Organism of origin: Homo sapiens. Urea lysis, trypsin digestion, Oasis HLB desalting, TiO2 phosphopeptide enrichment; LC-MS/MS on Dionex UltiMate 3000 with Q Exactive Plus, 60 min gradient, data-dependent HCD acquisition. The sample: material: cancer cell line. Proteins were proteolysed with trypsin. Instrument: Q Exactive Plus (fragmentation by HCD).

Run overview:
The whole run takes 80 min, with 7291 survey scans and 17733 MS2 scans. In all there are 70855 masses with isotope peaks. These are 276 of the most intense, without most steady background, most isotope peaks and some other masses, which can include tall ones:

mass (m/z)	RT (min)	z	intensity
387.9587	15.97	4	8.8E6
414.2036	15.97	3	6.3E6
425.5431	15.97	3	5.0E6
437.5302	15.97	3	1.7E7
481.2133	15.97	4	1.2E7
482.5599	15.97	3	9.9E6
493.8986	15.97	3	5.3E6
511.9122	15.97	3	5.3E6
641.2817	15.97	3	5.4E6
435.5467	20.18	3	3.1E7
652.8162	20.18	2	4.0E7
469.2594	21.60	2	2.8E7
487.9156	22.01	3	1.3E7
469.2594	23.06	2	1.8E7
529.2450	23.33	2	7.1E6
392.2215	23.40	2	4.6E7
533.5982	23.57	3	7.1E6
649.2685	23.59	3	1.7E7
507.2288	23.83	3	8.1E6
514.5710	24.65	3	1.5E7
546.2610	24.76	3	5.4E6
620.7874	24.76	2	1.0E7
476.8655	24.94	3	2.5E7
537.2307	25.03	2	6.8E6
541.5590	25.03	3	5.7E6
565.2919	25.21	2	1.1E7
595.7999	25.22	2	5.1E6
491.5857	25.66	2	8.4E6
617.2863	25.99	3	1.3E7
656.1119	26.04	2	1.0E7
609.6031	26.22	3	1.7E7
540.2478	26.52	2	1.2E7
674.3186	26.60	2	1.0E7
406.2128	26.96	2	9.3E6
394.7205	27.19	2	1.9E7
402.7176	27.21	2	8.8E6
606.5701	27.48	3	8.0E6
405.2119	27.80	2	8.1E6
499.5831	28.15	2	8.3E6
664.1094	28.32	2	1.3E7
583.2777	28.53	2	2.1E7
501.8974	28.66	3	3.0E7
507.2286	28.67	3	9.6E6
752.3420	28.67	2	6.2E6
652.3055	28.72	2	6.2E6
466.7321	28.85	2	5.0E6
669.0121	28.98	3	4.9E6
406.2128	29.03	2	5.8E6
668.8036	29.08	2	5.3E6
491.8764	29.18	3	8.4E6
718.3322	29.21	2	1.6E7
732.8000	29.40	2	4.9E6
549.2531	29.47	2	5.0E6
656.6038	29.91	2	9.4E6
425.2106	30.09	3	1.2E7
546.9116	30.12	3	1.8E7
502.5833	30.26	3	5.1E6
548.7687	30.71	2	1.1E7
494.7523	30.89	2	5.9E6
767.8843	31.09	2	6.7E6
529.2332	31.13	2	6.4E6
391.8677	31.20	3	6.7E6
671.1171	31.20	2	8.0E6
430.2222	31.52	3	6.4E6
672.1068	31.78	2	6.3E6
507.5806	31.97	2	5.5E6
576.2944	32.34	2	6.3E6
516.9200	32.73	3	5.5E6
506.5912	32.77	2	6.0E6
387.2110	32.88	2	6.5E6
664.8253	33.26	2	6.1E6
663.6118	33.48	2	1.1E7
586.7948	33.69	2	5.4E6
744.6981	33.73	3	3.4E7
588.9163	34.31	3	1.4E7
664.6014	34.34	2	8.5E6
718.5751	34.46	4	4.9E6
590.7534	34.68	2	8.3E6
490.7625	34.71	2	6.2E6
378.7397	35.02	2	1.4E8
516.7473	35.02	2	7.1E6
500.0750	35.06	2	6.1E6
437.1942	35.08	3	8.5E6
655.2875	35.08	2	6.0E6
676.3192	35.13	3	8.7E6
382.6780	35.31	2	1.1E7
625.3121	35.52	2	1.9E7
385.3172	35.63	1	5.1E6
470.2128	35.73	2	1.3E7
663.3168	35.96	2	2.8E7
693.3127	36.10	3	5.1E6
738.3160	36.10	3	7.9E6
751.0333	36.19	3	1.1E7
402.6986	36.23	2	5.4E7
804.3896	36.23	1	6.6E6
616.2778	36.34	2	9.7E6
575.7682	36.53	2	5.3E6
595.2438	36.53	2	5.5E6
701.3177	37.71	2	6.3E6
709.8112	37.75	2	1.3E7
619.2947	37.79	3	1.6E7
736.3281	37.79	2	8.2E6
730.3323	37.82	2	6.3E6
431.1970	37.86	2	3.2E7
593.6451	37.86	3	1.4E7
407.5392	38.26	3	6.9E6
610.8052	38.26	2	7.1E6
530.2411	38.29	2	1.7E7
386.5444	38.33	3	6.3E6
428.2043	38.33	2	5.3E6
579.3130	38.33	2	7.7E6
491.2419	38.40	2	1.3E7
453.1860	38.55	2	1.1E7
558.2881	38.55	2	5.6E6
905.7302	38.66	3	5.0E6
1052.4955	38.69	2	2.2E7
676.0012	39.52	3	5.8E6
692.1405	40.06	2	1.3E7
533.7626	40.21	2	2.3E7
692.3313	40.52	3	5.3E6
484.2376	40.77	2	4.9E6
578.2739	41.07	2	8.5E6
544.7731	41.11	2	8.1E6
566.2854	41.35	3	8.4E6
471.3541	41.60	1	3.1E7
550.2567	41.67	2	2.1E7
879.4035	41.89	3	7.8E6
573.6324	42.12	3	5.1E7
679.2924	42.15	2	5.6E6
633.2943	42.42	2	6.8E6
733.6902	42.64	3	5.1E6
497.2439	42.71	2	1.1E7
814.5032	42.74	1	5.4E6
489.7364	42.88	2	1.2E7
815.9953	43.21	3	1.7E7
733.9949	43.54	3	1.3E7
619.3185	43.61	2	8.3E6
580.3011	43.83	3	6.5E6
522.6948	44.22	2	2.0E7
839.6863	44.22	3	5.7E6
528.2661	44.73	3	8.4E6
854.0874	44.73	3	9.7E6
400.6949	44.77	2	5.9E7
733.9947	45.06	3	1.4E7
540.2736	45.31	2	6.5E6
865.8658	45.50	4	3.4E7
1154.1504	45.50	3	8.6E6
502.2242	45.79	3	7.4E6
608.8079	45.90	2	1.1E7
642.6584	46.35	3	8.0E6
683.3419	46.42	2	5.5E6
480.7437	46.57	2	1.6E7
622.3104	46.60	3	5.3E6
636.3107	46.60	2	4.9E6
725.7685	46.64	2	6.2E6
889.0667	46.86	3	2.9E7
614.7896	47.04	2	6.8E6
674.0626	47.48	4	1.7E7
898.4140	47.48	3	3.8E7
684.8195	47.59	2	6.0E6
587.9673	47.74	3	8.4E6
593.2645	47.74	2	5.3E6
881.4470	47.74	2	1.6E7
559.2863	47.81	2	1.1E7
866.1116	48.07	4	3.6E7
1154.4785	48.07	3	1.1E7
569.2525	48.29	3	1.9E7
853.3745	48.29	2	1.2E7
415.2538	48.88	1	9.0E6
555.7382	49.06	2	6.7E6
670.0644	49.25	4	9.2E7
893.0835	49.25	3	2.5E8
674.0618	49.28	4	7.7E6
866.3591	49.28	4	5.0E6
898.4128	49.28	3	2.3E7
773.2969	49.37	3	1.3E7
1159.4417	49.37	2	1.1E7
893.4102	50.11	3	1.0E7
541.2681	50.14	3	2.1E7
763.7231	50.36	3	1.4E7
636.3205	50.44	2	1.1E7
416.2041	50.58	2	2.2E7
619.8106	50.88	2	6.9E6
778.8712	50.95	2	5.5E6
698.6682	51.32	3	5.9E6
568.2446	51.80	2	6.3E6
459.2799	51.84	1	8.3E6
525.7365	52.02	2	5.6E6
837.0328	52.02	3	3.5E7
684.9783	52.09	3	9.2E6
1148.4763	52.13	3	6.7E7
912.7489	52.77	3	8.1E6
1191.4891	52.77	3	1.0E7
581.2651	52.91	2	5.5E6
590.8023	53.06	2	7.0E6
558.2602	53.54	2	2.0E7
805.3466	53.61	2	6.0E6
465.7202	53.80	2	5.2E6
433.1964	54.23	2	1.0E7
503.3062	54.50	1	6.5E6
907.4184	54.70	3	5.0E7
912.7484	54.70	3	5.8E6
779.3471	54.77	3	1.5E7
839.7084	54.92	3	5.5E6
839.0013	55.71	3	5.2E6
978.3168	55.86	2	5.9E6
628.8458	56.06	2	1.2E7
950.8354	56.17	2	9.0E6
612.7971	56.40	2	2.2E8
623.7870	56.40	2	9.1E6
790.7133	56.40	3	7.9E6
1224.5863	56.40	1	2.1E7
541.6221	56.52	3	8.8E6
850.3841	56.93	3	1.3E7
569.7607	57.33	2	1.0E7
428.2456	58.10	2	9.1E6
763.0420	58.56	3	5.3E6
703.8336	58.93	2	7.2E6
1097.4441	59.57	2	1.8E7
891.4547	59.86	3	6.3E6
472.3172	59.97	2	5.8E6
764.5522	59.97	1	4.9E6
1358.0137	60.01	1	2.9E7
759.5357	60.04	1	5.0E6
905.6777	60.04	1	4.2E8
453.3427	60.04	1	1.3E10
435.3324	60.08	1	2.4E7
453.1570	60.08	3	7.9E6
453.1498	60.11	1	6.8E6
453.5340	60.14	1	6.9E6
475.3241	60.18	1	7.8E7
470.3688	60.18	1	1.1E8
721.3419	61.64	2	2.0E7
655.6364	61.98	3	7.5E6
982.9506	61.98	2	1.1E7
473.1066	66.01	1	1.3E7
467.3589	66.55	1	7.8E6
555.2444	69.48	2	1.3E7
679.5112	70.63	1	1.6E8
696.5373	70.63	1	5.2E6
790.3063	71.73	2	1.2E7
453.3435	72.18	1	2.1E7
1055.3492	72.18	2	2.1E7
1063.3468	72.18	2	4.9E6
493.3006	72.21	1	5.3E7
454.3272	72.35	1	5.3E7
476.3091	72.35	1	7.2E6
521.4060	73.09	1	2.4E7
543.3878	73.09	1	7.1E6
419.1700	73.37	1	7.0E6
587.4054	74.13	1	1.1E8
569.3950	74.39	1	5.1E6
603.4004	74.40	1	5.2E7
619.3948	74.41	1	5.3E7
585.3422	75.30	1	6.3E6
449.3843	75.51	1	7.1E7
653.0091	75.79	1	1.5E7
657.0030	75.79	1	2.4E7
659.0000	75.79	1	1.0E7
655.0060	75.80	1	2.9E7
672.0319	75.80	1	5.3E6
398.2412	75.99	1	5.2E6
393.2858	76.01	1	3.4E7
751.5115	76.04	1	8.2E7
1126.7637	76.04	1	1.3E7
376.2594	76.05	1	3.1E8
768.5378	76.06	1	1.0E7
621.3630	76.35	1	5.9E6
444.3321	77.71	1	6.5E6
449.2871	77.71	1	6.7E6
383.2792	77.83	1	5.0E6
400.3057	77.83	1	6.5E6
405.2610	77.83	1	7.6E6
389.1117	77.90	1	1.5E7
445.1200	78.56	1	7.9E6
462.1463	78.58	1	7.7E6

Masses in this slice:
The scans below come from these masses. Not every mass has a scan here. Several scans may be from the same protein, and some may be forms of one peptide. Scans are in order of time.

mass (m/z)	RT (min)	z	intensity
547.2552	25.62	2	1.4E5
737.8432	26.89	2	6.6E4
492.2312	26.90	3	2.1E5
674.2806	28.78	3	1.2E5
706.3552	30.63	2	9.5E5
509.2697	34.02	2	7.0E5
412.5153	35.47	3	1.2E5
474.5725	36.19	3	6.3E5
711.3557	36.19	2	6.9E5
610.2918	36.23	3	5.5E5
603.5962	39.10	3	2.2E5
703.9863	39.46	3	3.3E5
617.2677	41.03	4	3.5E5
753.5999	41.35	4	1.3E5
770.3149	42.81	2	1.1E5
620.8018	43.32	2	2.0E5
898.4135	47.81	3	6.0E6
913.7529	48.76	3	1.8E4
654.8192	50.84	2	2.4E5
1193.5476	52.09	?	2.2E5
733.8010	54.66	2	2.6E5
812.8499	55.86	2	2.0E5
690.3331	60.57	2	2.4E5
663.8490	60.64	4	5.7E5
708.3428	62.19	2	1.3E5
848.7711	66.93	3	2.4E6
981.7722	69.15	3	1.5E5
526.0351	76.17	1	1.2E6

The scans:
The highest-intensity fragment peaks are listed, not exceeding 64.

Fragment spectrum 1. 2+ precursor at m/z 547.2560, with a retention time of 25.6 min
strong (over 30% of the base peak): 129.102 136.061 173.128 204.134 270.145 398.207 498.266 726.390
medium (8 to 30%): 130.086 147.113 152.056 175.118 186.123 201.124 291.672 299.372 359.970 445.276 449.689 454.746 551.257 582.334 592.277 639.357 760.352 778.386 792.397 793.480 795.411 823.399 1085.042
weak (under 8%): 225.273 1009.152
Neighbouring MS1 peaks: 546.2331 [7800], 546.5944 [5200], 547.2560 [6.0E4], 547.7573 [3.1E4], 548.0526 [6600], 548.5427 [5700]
Top candidate: SLS(ph)SGHLQGK 0.98
Source protein: Centrosomal protein of 41 kDa (CEP41, Q9BYV8)
Ion assignments:
- 147.113: y1
- 204.134: y2
- 445.276: y4
- 582.334: y5
- 291.672: y5++
- 639.357: y6
- 726.390: y7
- 201.124: b2
- 129.102: y1-H2O
- 130.086: y1-NH3
- 186.123: y2-H2O
- 795.411: y8-H3PO4
- 398.207: y8-H3PO4++
- 454.746: y9-H3PO4++
- 270.145: b3-H3PO4
- 551.257: b6-H3PO4
- 792.397: b8-H3PO4
- 173.128: a2
- 498.266: p-H3PO4++

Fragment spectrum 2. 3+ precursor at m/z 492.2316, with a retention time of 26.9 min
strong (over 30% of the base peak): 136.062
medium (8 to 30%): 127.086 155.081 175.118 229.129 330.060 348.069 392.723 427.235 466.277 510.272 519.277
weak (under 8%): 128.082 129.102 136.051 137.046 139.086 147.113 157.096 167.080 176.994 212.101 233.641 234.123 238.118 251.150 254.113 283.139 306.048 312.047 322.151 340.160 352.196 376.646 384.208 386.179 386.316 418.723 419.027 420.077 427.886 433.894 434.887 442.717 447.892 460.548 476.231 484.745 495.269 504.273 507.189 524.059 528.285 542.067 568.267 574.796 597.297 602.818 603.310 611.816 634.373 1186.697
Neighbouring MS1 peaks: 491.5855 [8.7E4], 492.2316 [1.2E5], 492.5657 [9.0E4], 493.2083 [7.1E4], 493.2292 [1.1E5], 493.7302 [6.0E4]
Top candidate: GPGQPSS(ph)PQRLDR 0.98
Source protein: CD2 antigen cytoplasmic tail-binding protein 2 (CD2BP2, O95400)
Ion assignments:
- 175.118: y1
- 392.723: y6++
- 476.231: y7++
- 568.267: y9++
- 155.081: b2
- 212.101: b3
- 340.160: b4
- 384.208: y6-NH3++
- 427.235: y7-H3PO4++
- 519.277: y9-H3PO4++
- 611.816: y11-H3PO4++
- 322.151: b4-H2O
- 127.086: a2
- 283.139: int(PGQ)

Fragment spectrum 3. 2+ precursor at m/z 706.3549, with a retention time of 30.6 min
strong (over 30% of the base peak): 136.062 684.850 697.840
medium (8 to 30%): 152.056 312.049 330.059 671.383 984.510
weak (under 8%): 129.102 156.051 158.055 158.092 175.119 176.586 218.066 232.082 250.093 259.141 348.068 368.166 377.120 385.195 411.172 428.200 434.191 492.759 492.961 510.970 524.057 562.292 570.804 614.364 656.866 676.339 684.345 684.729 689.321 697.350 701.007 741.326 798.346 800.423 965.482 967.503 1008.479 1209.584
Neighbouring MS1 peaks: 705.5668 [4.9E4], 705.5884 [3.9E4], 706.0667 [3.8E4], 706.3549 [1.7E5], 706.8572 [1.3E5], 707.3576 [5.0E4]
Top candidate: unidentified

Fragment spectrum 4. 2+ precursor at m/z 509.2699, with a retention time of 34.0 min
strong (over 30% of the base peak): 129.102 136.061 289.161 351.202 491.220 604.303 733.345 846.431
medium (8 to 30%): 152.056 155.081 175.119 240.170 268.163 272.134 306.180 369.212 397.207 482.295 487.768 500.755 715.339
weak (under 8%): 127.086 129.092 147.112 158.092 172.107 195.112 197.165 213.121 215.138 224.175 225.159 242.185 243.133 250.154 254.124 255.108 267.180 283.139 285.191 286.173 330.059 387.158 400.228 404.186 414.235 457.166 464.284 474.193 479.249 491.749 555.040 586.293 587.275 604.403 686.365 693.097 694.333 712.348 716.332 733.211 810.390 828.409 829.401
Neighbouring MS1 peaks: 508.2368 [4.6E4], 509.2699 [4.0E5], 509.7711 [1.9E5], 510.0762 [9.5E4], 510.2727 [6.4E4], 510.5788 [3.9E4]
Top candidate: (carb)-KLELSDNR 0.90
Source protein: Acidic leucine-rich nuclear phosphoprotein 32 family member A (ANP32A, P39687)
Ion assignments:
- 175.119: y1
- 289.161: y2
- 404.186: y3
- 491.220: y4
- 604.303: y5
- 733.345: y6
- 846.431: y7
- 172.107: b1
- 285.191: b2
- 414.235: b3
- 158.092: y1-NH3
- 272.134: y2-NH3
- 387.158: y3-NH3
- 474.193: y4-NH3
- 586.293: y5-H2O
- 587.275: y5-NH3
- 715.339: y6-H2O
- 829.401: y7-NH3
- 267.180: b2-H2O
- 268.163: b2-NH3
- 397.207: b3-NH3
- 712.348: b6-NH3
- 500.755: p-NH3++
- 215.138: int(LE-CO)
- 243.133: int(LE)

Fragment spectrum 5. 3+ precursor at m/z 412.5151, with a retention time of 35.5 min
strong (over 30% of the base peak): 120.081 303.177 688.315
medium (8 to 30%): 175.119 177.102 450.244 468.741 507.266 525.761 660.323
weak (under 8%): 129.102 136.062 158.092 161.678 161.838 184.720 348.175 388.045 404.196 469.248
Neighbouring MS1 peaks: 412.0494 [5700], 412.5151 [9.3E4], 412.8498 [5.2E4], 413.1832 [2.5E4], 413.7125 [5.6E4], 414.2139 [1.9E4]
Top candidate: SNRFS(ph)GGFGAR 0.85; else S(ph)NRFSGGFGAR 0.15
Source protein: ATP-dependent RNA helicase DDX3Y (DDX3Y, O15523)
Ion assignments, taking the likeliest candidate:
- 175.119: y1
- 303.177: y3
- 450.244: y4
- 507.266: y5
- 158.092: y1-NH3
- 468.741: y9-H3PO4++
- 525.761: y10-H3PO4++
- 688.315: b7-H3PO4
- 120.081: immonium F

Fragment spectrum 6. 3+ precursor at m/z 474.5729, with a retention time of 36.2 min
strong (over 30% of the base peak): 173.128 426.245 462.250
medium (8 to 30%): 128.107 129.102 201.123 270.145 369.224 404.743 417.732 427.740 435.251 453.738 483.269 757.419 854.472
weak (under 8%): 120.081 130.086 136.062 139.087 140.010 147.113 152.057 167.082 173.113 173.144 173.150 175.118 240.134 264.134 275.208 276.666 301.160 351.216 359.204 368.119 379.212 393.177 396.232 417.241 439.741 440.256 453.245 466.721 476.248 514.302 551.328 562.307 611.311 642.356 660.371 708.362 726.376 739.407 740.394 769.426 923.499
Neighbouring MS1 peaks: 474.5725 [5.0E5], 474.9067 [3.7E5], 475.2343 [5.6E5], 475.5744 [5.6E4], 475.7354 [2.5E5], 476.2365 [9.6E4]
Top candidate: SISLS(ph)PPEQQKK 0.90; else SIS(ph)LSPPEQQKK 0.05
Source protein: Arf-GAP with coiled-coil, ANK repeat and PH domain-containing protein 2 (ACAP2, Q15057)
Ion assignments, taking the likeliest candidate:
- 147.113: y1
- 275.208: y2
- 660.371: y5
- 757.419: y6
- 379.212: y6++
- 854.472: y7
- 427.740: y7++
- 201.123: b2
- 129.102: y1-H2O
- 130.086: y1-NH3
- 514.302: y4-NH3
- 642.356: y5-H2O
- 739.407: y6-H2O
- 740.394: y6-NH3
- 923.499: y8-H3PO4
- 462.250: y8-H3PO4++
- 562.307: y10-H3PO4++
- 270.145: b3-H2O
- 173.128: a2
- 368.119: int(SLS(ph))
- 611.311: int(PEQQK)
- 708.362: int(PPEQQK)

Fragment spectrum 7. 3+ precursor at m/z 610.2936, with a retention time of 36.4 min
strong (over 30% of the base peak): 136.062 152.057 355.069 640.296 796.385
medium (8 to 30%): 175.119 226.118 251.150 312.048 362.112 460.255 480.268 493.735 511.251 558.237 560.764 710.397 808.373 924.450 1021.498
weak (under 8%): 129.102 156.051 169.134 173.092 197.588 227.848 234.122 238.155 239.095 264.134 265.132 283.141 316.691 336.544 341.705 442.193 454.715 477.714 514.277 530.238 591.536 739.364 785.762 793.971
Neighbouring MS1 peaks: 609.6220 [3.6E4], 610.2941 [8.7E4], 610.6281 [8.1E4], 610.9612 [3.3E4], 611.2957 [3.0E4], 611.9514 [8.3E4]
Top candidate: LHPPS(ph)PVPQGVC(cam)PAHR 0.99
Source protein: E3 ubiquitin-protein ligase TRIM11 (TRIM11, Q96F44)
Ion assignments:
- 175.119: y1
- 480.268: y4
- 640.296: y5
- 739.364: y6
- 796.385: y7
- 924.450: y8
- 1021.498: y9
- 511.251: y9++
- 251.150: b2
- 808.373: b7
- 514.277: b5-H3PO4
- 710.397: b7-H3PO4
- 283.141: int(PQG)
- 362.112: int(PPS(ph))

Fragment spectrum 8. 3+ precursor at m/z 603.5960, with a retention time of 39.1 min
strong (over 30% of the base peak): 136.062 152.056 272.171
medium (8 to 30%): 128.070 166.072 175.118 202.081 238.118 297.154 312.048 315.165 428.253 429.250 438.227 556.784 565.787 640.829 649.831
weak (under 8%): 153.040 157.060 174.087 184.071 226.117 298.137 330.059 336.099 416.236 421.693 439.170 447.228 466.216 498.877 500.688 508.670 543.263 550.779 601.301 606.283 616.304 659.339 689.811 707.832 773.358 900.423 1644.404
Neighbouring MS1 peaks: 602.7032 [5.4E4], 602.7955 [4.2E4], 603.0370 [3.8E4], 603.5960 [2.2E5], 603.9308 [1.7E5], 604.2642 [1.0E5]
Top candidate: NSLPAS(ph)PAHQLSSS(ph)PR 0.75; else NSLPASPAHQLS(ph)SS(ph)PR 0.10; else NSLPASPAHQLSS(ph)S(ph)PR 0.05
Source protein: Histone-lysine N-methyltransferase, H3 lysine-79 specific (DOT1L, Q8TEK3)
Ion assignments, taking the likeliest candidate:
- 175.118: y1
- 272.171: y2
- 439.170: y3
- 498.877: y13+++
- 202.081: b2
- 315.165: b3
- 447.228: y8-H3PO4++
- 184.071: b2-H2O
- 297.154: b3-H2O
- 298.137: b3-NH3
- 174.087: a2

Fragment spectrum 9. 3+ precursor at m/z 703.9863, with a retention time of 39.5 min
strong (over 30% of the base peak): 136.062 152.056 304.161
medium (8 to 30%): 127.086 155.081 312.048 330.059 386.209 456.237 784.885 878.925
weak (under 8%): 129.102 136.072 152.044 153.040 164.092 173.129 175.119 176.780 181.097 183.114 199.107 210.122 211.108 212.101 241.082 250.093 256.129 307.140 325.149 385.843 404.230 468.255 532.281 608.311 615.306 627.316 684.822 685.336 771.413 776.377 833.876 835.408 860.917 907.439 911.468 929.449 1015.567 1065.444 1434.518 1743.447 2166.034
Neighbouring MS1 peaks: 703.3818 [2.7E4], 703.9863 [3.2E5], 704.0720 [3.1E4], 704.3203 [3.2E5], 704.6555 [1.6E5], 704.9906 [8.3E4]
Top candidate: GPTSTSIDNIDGT(ph)PVRDER 0.99
Source protein: Regulation of nuclear pre-mRNA domain-containing protein 2 (RPRD2, Q5VT52)
Ion assignments:
- 175.119: y1
- 304.161: y2
- 771.413: y6
- 386.209: y6++
- 833.876: y14++
- 155.081: b2
- 256.129: b3
- 911.468: y8-H3PO4
- 456.237: y8-H3PO4++
- 627.316: y11-H3PO4++
- 684.822: y12-H3PO4++
- 784.885: y14-H3PO4++
- 835.408: y15-H3PO4++
- 878.925: y16-H3PO4++
- 929.449: y17-H3PO4++
- 325.149: b4-H2O
- 127.086: a2
- 468.255: int(PVRD)

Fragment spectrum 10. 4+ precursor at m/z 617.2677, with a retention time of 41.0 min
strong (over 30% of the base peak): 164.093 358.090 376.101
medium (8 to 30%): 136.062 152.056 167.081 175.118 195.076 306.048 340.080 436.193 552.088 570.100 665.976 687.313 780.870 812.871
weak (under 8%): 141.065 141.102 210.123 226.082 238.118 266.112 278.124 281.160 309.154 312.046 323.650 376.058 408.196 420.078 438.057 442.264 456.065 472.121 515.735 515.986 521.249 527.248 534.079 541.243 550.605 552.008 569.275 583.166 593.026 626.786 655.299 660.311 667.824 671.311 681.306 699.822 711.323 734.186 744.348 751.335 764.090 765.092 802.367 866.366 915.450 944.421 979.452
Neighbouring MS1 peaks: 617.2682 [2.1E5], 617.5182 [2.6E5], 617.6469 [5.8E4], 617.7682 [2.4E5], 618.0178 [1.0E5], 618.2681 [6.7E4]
Top candidate: AS(ph)PAPGSGHPEGPGAHLDM(ox)NSLDR 0.75; else ASPAPGS(ph)GHPEGPGAHLDM(ox)NSLDR 0.15
Source protein: Mitochondrial import receptor subunit TOM70 (TOMM70, O94826)
Ion assignments, taking the likeliest candidate:
- 175.118: y1
- 751.335: y6
- 866.366: y7
- 979.452: y8
- 671.311: y12++
- 699.822: y13++
- 812.871: y15++
- 687.313: y20+++
- 802.367: y7-CH4SO
- 915.450: y8-CH4SO
- 667.824: y13-CH4SO++
- 780.870: y15-CH4SO++
- 944.421: y18-H2O++
- 141.065: b2-H3PO4
- 238.118: b3-H3PO4
- 309.154: b4-H3PO4
- 744.348: b9-H3PO4
- 626.786: b15-H3PO4++

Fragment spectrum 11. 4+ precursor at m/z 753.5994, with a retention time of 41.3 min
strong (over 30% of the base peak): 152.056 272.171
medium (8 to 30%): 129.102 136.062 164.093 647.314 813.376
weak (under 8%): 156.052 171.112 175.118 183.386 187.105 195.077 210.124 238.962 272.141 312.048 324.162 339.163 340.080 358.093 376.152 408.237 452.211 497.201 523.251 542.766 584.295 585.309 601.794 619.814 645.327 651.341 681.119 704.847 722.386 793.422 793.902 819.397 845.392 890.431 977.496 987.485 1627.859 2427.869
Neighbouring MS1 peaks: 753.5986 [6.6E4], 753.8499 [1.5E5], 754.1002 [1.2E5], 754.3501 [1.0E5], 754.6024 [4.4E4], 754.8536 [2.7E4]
Top candidate: AAKPGPAEAPSPTASPSGDAS(ph)PPATAPYDPR 0.50; else AAKPGPAEAPSPTAS(ph)PSGDASPPATAPYDPR 0.30
Source protein: Zinc finger CCCH domain-containing protein 4 (ZC3H4, Q9UPT8), if the peptide is right
Ion assignments, taking the likeliest candidate:
- 175.118: y1
- 272.171: y2
- 647.314: y5
- 324.162: y5++
- 819.397: y7
- 890.431: y8
- 987.485: y9
- 542.766: y10++
- 722.386: b8
- 793.422: b9
- 977.496: b11
- 845.392: b19++
- 376.152: int(PYD)
- 452.211: int(PGPAE)
- 523.251: int(PGPAEA)

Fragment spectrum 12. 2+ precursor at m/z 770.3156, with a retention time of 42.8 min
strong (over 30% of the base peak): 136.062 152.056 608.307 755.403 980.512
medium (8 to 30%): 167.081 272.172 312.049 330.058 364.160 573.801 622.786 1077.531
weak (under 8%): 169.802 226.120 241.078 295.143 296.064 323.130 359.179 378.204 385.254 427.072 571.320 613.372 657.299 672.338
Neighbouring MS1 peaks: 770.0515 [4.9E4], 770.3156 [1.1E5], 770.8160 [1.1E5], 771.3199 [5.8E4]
Top candidate: AGS(ph)PS(ph)PQPSGELPR 0.99
Source protein: Rho GTPase-activating protein 45 (ARHGAP45, Q92619)
Ion assignments:
- 272.172: y2
- 385.254: y3
- 571.320: y5
- 755.403: y7
- 378.204: y7++
- 980.512: y9
- 622.786: y11++
- 296.064: b3
- 573.801: y11-H3PO4++
- 657.299: y12-H3PO4++
- 295.143: b4-H3PO4

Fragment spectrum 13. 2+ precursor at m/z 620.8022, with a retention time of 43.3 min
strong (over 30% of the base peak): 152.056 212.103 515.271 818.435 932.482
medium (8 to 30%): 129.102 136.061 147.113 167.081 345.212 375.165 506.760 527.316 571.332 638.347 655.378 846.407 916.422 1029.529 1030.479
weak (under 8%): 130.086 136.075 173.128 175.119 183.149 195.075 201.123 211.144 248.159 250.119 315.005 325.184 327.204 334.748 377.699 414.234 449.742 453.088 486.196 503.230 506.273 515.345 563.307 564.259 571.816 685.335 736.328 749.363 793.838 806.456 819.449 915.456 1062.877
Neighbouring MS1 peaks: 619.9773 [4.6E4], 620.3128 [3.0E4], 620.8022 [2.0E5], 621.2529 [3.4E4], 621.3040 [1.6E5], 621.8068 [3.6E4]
Top candidate: IPNYQLS(ph)PTK 0.99
Source protein: Nibrin (NBN, O60934)
Ion assignments:
- 147.113: y1
- 248.159: y2
- 345.212: y3
- 916.422: y7
- 564.259: y9++
- 211.144: b2
- 325.184: b3
- 129.102: y1-H2O
- 130.086: y1-NH3
- 327.204: y3-H2O
- 414.234: y4-H3PO4
- 527.316: y5-H3PO4
- 655.378: y6-H3PO4
- 736.328: y6-NH3
- 818.435: y7-H3PO4
- 932.482: y8-H3PO4
- 1029.529: y9-H3PO4
- 515.271: y9-H3PO4++
- 183.149: a2
- 571.816: p-H3PO4++
- 212.103: int(PN)
- 375.165: int(PNY)
- 136.075: immonium Y

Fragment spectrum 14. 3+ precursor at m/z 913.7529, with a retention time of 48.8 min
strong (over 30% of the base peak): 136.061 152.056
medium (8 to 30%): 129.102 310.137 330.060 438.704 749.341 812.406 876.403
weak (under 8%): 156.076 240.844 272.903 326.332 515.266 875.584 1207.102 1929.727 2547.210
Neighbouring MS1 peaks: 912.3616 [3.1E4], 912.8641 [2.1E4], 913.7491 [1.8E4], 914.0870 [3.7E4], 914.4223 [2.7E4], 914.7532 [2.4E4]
Top candidate: ATLGPTPTT(ph)PPQPPDPSQPPPGPM(ox)QH 0.25; else ATLGPT(ph)PTTPPQPPDPSQPPPGPM(ox)QH 0.20; else ATLGPTPT(ph)TPPQPPDPSQPPPGPM(ox)QH 0.05
Source protein: E3 ubiquitin-protein ligase PPP1R11 (PPP1R11, O60927), if the peptide is right
Ion assignments, taking the likeliest candidate:
- 156.076: y1
- 876.403: y8
- 438.704: y8++
- 749.341: y14++
- 812.406: y8-CH4SO

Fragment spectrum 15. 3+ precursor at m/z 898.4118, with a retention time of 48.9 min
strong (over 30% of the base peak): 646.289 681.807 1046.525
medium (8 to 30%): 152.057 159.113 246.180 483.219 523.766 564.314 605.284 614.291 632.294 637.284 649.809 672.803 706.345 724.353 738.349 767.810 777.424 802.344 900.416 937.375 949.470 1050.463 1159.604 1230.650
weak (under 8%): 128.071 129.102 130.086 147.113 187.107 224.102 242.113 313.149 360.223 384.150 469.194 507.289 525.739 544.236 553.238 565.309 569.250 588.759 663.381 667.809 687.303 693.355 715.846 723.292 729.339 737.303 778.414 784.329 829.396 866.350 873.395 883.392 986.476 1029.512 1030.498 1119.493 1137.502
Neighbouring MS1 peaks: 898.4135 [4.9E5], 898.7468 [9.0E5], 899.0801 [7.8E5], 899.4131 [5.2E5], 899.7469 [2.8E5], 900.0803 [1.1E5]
Top candidate: no confident match

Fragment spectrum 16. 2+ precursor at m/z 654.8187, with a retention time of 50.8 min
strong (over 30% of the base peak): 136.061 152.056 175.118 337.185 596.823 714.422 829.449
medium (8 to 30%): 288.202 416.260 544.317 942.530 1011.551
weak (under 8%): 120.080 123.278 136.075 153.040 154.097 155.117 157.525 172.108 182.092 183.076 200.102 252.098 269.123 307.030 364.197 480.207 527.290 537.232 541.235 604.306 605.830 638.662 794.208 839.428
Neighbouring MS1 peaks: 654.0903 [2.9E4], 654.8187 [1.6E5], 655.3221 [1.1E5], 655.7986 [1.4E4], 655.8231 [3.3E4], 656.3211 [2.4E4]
Top candidate: QAS(ph)LDGLQQLR 0.99
Source protein: TBC1 domain family member 25 (TBC1D25, Q3MII6)
Ion assignments:
- 175.118: y1
- 288.202: y2
- 416.260: y3
- 544.317: y4
- 714.422: y6
- 829.449: y7
- 942.530: y8
- 200.102: b2
- 527.290: y4-NH3
- 1011.551: y9-H3PO4
- 182.092: b2-H2O
- 183.076: b2-NH3
- 269.123: b3-H3PO4
- 172.108: a2
- 605.830: p-H3PO4++

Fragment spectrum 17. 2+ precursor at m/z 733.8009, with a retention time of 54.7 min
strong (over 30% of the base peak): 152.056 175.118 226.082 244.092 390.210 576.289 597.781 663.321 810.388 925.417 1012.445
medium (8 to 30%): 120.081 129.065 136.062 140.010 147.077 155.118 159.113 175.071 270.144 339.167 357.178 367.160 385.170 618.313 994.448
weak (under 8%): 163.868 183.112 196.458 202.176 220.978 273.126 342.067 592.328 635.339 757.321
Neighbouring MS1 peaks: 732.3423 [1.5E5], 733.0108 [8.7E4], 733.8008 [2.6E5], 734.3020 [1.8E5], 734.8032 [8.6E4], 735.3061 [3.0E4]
Top candidate: SSS(ph)LSDFSWSQR 0.95
Source protein: Cytohesin-interacting protein (CYTIP, O60759)
Ion assignments:
- 175.118: y1
- 390.210: y3
- 576.289: y4
- 663.321: y5
- 810.388: y6
- 925.417: y7
- 1012.445: y8
- 175.071: b2
- 342.067: b3
- 597.781: y10-H3PO4++
- 244.092: b3-H3PO4
- 357.178: b4-H3PO4
- 147.077: a2
- 120.081: immonium F

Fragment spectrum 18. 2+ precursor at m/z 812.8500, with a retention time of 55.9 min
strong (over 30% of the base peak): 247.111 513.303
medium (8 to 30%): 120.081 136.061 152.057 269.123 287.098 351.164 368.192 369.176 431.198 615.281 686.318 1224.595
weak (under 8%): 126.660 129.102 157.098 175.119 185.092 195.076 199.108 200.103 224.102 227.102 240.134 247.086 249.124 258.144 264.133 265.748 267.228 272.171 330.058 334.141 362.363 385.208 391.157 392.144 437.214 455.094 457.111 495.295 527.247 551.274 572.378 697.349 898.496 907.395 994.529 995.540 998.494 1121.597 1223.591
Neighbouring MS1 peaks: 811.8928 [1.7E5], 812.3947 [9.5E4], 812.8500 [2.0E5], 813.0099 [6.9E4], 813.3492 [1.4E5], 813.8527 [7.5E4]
Top candidate: AQS(ph)VSLEGSAPSPSPM 0.60; else AQSVS(ph)LEGSAPSPSPM 0.20; else AQSVSLEGS(ph)APSPSPM 0.20
Source protein: RAS guanyl-releasing protein 2 (RASGRP2, Q7LDG7)
Ion assignments, taking the likeliest candidate:
- 247.111: y2
- 334.141: y3
- 431.198: y4
- 615.281: y6
- 686.318: y7
- 200.103: b2
- 269.123: b3-H3PO4
- 368.192: b4-H3PO4
- 697.349: b7-H3PO4
- 157.098: int(PS-CO)
- 185.092: int(PS)
- 369.176: int(PSPS)

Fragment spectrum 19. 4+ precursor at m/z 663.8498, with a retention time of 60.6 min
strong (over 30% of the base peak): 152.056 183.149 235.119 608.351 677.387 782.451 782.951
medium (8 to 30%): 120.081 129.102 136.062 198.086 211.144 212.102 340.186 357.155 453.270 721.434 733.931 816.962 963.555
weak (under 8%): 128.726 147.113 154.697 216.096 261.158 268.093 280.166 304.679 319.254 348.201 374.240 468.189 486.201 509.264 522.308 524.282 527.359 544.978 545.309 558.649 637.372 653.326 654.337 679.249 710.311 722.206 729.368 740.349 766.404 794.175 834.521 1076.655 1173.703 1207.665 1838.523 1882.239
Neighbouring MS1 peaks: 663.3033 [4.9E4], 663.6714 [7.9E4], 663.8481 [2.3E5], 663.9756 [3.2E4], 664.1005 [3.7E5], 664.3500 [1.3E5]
Top candidate: QGSFTIEKPS(ph)PNIPIELIPHINK 0.65; else QGS(ph)FTIEKPSPNIPIELIPHINK 0.15; else QGSFT(ph)IEKPSPNIPIELIPHINK 0.10
Source protein: Centrosomal protein of 170 kDa (CEP170, Q5SW79)
Ion assignments, taking the likeliest candidate:
- 147.113: y1
- 261.158: y2
- 374.240: y3
- 608.351: y5
- 304.679: y5++
- 721.434: y6
- 834.521: y7
- 963.555: y8
- 1076.655: y9
- 1173.703: y10
- 740.349: b13++
- 129.102: y1-H2O
- 340.186: int(PIE)
- 348.201: int(IPH)
- 453.270: int(IPIE)
- 120.081: immonium F

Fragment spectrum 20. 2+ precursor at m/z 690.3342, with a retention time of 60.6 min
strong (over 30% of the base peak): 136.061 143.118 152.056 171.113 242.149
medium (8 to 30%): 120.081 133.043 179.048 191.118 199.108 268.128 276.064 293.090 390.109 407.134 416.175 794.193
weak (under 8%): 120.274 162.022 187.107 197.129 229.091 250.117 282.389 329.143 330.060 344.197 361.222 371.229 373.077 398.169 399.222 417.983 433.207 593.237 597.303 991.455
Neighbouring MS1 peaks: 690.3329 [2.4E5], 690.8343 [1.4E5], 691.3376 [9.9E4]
Top candidate: GIAFPTSISVNNC(cam) 0.99
Source protein: Proliferation-associated protein 2G4 (PA2G4, Q9UQ80)
Ion assignments:
- 179.048: y1
- 293.090: y2
- 407.134: y3
- 593.237: y5
- 991.455: y9
- 171.113: b2
- 242.149: b3
- 276.064: y2-NH3
- 390.109: y3-NH3
- 143.118: a2
- 187.107: int(SV)
- 199.108: int(PT)
- 229.091: int(NN)
- 399.222: int(PTSI)
- 433.207: int(FPTS)
- 120.081: immonium F
- 133.043: immonium C(cam)

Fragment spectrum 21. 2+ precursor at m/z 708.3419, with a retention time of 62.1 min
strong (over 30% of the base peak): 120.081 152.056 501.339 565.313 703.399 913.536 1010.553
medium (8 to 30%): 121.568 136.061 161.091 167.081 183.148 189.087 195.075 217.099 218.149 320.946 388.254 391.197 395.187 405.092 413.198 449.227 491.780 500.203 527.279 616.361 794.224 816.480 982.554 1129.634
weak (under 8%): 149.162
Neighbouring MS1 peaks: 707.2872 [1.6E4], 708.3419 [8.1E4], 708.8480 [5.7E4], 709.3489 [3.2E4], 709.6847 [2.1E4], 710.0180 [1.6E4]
Top candidate: STFS(ph)PISDIGLAK 0.99
Source protein: Histone-lysine N-methyltransferase, H3 lysine-79 specific (DOT1L, Q8TEK3)
Ion assignments:
- 218.149: y2
- 388.254: y4
- 501.339: y5
- 616.361: y6
- 703.399: y7
- 816.480: y8
- 913.536: y9
- 189.087: b2
- 982.554: y10-H3PO4
- 491.780: y10-H3PO4++
- 565.313: y11-H3PO4++
- 161.091: a2
- 120.081: immonium F

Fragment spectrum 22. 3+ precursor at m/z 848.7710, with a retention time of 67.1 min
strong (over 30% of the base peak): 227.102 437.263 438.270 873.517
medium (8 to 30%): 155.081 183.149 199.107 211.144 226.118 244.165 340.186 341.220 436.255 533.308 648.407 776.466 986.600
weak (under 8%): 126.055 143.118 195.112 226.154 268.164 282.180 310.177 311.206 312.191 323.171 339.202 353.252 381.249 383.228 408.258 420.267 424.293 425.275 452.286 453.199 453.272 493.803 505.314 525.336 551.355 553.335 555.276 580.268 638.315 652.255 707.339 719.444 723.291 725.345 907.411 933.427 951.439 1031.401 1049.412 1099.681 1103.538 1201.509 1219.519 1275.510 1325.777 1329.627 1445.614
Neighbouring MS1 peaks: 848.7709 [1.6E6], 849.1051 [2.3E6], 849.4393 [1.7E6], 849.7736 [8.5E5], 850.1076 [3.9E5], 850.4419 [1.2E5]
Top candidate: GIPLATGDTS(ph)PEPELLPGAPLPPPK 0.80; else GIPLATGDT(ph)SPEPELLPGAPLPPPK 0.15
Source protein: Eukaryotic translation initiation factor 3 subunit G (EIF3G, O75821)
Ion assignments, taking the likeliest candidate:
- 244.165: y2
- 341.220: y3
- 438.270: y4
- 551.355: y5
- 648.407: y6
- 719.444: y7
- 776.466: y8
- 873.517: y9
- 437.263: y9++
- 986.600: y10
- 493.803: y10++
- 1099.681: y11
- 1325.777: y13
- 268.164: b3
- 381.249: b4
- 452.286: b5
- 553.335: b6
- 1219.519: b12
- 1445.614: b14
- 226.154: y2-H2O
- 1201.509: b12-H2O
- 143.118: a2
- 353.252: a4
- 424.293: a5
- 525.336: a6
- 155.081: int(PG)
- 183.149: int(IP-CO)
- 195.112: int(PP)
- 199.107: int(PE-CO)
- 211.144: int(IP)
- 226.118: int(PGA)
- 227.102: int(PE)
- 282.180: int(PLA)
- 323.171: int(PGAP)
- 339.202: int(LPGA)
- 340.186: int(PEL)
- 383.228: int(PLAT)
- 436.255: int(PGAPL)
- 453.199: int(PEPE)
- 453.272: int(PELL)
- 533.308: int(PGAPLP)
- 555.276: int(PLATGD)

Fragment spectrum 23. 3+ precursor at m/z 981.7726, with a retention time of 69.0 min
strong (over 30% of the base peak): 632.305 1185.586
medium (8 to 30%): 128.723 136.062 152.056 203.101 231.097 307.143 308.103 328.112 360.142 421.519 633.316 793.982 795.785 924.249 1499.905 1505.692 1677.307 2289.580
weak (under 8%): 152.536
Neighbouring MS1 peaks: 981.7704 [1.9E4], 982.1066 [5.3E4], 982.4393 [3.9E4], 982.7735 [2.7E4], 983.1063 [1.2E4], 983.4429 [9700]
Top candidate: TEESEPLPSC(cam)PGS(ph)PPLPDDLLPLDC(cam)K 0.45; else TEESEPLPS(ph)C(cam)PGSPPLPDDLLPLDC(cam)K 0.10; else TEES(ph)EPLPSC(cam)PGSPPLPDDLLPLDC(cam)K 0.05
Source protein: STAGA complex 65 subunit gamma (SUPT7L, O94864), if the peptide is right
Ion assignments, taking the likeliest candidate:
- 307.143: y2
- 632.305: y5
- 1185.586: y10
- 231.097: b2
- 360.142: b3
- 203.101: a2
- 328.112: int(PDD)

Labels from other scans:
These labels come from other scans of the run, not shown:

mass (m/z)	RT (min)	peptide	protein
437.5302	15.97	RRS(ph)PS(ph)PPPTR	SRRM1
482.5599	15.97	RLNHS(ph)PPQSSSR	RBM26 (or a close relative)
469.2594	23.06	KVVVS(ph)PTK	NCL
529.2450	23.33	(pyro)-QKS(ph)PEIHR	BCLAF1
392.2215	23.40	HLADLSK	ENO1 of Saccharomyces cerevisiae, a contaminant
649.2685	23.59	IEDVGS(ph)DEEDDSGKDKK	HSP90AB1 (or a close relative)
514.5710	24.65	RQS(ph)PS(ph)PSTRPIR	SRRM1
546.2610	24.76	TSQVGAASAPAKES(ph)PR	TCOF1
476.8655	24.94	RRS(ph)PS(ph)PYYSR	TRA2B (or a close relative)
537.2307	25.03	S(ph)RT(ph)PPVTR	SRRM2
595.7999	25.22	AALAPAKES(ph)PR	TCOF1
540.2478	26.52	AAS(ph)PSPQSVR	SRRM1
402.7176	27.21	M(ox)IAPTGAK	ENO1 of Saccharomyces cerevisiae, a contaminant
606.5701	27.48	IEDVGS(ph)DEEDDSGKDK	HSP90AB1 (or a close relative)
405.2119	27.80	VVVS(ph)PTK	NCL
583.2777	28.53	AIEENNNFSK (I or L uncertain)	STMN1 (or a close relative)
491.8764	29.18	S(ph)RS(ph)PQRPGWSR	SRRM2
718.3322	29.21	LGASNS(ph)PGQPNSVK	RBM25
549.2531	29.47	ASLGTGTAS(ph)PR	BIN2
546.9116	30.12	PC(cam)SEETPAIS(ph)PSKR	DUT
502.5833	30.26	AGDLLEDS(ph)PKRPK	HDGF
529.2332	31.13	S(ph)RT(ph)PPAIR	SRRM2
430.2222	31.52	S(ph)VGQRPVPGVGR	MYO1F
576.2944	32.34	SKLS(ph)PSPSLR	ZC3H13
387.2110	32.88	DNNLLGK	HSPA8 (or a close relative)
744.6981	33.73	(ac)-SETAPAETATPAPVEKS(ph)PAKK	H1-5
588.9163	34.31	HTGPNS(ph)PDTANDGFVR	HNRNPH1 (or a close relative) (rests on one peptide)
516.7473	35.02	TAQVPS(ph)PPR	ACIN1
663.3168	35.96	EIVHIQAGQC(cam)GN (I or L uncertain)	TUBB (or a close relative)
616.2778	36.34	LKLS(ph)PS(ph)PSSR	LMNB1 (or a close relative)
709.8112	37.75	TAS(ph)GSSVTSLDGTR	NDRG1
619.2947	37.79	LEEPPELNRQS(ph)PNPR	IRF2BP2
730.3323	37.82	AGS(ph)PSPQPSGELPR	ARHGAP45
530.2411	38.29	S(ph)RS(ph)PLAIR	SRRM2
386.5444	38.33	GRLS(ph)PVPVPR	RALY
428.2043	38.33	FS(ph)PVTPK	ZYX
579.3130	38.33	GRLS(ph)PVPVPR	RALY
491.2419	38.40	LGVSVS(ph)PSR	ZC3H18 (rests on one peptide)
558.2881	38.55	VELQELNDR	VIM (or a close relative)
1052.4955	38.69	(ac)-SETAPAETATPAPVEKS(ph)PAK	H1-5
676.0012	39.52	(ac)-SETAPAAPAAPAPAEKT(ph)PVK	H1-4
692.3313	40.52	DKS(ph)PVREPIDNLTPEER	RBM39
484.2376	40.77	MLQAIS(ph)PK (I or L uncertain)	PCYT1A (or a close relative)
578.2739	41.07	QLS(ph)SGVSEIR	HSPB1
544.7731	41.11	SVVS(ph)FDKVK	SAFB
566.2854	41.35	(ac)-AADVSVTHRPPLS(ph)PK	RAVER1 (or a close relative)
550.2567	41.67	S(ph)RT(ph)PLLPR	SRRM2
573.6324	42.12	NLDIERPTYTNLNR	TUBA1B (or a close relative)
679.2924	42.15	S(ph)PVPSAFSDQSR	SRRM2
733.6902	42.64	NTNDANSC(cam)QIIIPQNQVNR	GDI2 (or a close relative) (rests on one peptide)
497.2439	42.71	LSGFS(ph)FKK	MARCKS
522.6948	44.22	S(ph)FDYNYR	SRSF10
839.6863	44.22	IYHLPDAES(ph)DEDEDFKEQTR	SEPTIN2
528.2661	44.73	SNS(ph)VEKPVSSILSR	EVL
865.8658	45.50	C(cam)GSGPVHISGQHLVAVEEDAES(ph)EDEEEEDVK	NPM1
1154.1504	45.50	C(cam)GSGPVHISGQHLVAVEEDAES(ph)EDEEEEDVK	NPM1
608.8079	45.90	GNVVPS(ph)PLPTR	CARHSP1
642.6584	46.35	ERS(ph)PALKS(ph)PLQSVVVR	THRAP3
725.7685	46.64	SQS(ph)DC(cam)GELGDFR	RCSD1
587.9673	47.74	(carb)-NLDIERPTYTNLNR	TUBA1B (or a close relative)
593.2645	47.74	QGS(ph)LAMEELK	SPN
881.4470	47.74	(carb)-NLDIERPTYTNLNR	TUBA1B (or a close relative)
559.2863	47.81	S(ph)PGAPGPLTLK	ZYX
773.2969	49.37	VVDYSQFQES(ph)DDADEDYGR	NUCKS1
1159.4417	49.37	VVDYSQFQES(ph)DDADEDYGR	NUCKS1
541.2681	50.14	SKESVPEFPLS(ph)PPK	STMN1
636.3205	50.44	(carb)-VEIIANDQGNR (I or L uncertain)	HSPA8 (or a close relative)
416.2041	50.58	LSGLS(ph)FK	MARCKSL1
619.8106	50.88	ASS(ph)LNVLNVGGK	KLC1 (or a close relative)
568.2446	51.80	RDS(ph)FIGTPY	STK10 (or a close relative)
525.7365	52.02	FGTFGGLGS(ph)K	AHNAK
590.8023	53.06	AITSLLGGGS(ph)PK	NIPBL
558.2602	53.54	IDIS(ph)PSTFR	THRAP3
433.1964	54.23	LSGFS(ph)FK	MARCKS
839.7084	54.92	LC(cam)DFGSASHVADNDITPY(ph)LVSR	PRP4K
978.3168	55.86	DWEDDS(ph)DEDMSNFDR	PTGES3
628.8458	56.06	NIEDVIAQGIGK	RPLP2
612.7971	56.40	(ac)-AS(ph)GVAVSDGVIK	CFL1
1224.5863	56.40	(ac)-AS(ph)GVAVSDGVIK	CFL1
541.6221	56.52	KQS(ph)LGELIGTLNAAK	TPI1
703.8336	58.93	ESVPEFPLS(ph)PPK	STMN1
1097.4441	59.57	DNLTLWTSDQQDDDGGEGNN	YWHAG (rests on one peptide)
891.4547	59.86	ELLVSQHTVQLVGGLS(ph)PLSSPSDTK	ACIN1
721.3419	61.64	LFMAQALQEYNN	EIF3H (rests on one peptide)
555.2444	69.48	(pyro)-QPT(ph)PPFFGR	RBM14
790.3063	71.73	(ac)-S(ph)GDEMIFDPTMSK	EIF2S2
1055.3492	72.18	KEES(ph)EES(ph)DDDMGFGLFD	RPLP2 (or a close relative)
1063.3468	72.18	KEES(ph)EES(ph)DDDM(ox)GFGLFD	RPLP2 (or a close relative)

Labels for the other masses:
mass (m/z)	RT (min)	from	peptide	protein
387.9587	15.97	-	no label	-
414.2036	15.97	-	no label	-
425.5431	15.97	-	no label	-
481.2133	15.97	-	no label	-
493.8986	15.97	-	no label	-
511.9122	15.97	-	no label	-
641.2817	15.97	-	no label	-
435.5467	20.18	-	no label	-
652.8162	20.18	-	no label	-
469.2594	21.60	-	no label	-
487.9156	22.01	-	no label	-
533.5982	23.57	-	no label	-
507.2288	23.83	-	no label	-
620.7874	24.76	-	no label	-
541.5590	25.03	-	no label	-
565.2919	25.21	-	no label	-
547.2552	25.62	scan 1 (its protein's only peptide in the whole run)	SLS(ph)SGHLQGK	CEP41 (rests on one peptide)
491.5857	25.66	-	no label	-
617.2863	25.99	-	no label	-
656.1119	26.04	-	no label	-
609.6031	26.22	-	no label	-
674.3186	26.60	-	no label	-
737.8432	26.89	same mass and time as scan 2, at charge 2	GPGQPSS(ph)PQRLDR	CD2BP2
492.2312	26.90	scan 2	GPGQPSS(ph)PQRLDR	CD2BP2
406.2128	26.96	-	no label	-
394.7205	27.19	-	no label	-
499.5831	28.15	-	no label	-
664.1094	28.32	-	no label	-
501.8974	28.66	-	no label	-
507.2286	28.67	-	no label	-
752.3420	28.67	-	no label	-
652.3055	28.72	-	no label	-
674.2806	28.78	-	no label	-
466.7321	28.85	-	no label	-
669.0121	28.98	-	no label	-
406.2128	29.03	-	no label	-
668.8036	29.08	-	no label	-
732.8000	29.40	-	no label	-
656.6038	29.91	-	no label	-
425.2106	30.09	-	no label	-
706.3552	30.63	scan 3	no label	-
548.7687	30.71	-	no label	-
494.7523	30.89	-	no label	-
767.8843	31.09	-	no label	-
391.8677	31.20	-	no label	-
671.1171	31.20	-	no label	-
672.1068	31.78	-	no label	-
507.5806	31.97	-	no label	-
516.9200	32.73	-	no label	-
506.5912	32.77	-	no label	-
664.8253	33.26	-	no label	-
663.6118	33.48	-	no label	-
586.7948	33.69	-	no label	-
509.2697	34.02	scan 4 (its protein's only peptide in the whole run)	(carb)-KLELSDNR	ANP32A (rests on one peptide)
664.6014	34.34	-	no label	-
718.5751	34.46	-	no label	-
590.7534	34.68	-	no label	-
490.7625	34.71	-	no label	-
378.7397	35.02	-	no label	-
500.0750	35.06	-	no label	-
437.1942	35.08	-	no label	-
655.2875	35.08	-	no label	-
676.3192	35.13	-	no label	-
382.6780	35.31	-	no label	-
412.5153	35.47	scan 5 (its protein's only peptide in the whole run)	SNRFS(ph)GGFGAR (site uncertain)	DDX3Y (rests on one peptide)
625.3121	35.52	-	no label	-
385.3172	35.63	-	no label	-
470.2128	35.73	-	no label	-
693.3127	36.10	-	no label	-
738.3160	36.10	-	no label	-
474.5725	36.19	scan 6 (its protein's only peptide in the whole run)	SISLS(ph)PPEQQKK (site uncertain)	ACAP2 (rests on one peptide)
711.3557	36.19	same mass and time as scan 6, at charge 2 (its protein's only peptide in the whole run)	SISLS(ph)PPEQQKK (site uncertain)	ACAP2 (rests on one peptide)
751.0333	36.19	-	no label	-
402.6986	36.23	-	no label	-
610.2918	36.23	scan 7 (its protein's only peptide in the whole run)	LHPPS(ph)PVPQGVC(cam)PAHR	TRIM11 (rests on one peptide)
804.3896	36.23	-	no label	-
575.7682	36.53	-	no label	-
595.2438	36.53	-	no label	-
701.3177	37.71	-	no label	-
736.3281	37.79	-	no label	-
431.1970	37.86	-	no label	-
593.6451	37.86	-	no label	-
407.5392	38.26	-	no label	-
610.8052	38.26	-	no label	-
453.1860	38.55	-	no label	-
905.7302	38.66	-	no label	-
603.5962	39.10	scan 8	NSLPAS(ph)PAHQLSSS(ph)PR (site uncertain)	DOT1L
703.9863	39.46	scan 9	GPTSTSIDNIDGT(ph)PVRDER	RPRD2
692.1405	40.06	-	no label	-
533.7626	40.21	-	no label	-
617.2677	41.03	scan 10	AS(ph)PAPGSGHPEGPGAHLDM(ox)NSLDR (site uncertain)	TOMM70
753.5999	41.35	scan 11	AAKPGPAEAPSPTASPSGDAS(ph)PPATAPYDPR (uncertain)	ZC3H4, if the peptide is right
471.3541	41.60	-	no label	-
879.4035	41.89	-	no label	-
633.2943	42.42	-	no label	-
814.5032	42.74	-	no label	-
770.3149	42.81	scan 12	AGS(ph)PS(ph)PQPSGELPR	ARHGAP45
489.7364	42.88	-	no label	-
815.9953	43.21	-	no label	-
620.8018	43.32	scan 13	IPNYQLS(ph)PTK	NBN
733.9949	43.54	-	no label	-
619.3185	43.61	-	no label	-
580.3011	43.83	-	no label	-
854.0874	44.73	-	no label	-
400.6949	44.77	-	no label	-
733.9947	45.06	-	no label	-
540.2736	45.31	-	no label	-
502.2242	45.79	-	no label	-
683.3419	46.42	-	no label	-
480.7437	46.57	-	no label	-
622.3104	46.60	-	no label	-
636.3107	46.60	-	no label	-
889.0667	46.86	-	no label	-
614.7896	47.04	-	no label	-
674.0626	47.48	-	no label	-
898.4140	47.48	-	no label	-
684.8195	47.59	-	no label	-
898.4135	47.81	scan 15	no label	-
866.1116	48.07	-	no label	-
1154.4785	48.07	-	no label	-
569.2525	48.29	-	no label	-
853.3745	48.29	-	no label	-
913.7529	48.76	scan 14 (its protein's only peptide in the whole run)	ATLGPTPTT(ph)PPQPPDPSQPPPGPM(ox)QH (only a guess)	PPP1R11, if the peptide is right (rests on one peptide)
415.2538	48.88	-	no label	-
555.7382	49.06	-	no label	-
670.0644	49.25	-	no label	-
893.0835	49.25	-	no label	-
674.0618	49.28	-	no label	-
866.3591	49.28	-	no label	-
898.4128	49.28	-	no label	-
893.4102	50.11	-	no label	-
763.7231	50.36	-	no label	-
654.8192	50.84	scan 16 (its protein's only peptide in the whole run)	QAS(ph)LDGLQQLR	TBC1D25 (rests on one peptide)
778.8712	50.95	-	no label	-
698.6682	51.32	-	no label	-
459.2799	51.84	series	likely a PEG-type polymer or detergent, in a series with steps of C2H4O	-
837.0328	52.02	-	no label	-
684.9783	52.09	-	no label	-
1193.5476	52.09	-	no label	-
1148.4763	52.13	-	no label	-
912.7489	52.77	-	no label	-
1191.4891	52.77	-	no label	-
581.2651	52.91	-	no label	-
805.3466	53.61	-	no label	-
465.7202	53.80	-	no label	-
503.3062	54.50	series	likely a PEG-type polymer or detergent, in a series with steps of C2H4O	-
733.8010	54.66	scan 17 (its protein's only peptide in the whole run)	SSS(ph)LSDFSWSQR	CYTIP (rests on one peptide)
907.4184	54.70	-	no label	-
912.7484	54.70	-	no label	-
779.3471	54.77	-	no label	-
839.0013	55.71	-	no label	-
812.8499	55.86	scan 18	AQS(ph)VSLEGSAPSPSPM (site uncertain)	RASGRP2
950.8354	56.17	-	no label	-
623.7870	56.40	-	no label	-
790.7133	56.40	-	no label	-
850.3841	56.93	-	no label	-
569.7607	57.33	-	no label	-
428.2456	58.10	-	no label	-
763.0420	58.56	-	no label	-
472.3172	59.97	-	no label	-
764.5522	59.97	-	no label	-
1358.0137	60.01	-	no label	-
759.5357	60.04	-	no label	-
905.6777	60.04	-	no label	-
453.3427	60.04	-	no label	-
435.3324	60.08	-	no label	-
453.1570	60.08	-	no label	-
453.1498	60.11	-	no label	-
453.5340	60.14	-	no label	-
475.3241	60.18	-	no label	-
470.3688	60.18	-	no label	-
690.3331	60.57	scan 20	GIAFPTSISVNNC(cam)	PA2G4
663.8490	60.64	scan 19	QGSFTIEKPS(ph)PNIPIELIPHINK (site uncertain)	CEP170
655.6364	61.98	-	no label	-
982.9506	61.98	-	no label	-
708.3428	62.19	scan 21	STFS(ph)PISDIGLAK	DOT1L
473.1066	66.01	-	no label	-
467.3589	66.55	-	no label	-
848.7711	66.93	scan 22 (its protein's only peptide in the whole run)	GIPLATGDTS(ph)PEPELLPGAPLPPPK (site uncertain)	EIF3G (rests on one peptide)
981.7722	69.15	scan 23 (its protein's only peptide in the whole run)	TEESEPLPSC(cam)PGS(ph)PPLPDDLLPLDC(cam)K (only a guess)	SUPT7L, if the peptide is right (rests on one peptide)
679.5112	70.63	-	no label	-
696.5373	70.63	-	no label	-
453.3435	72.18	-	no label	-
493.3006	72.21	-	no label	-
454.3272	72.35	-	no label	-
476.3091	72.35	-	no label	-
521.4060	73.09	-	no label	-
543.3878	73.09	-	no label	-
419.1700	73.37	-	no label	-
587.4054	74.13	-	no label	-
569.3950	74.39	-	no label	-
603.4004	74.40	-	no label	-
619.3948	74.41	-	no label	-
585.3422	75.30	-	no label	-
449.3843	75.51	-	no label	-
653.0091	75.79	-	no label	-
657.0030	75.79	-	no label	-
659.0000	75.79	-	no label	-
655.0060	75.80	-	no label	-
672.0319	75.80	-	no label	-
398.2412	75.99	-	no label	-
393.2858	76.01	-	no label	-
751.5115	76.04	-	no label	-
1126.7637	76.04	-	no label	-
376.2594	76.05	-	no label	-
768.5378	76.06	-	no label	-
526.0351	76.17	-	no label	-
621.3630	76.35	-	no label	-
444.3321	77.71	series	likely a PEG-type polymer or detergent, in a series with steps of C2H4O	-
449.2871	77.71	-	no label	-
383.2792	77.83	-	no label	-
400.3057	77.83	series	likely a PEG-type polymer or detergent, in a series with steps of C2H4O	-
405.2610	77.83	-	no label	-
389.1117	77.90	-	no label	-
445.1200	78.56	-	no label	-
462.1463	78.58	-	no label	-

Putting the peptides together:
- Scans 8 and 21: 2 peptides of Histone-lysine N-methyltransferase, H3 lysine-79 specific (DOT1L, Q8TEK3). These scans cover residues 996-1011 and 1243-1255 of its 1537 residues.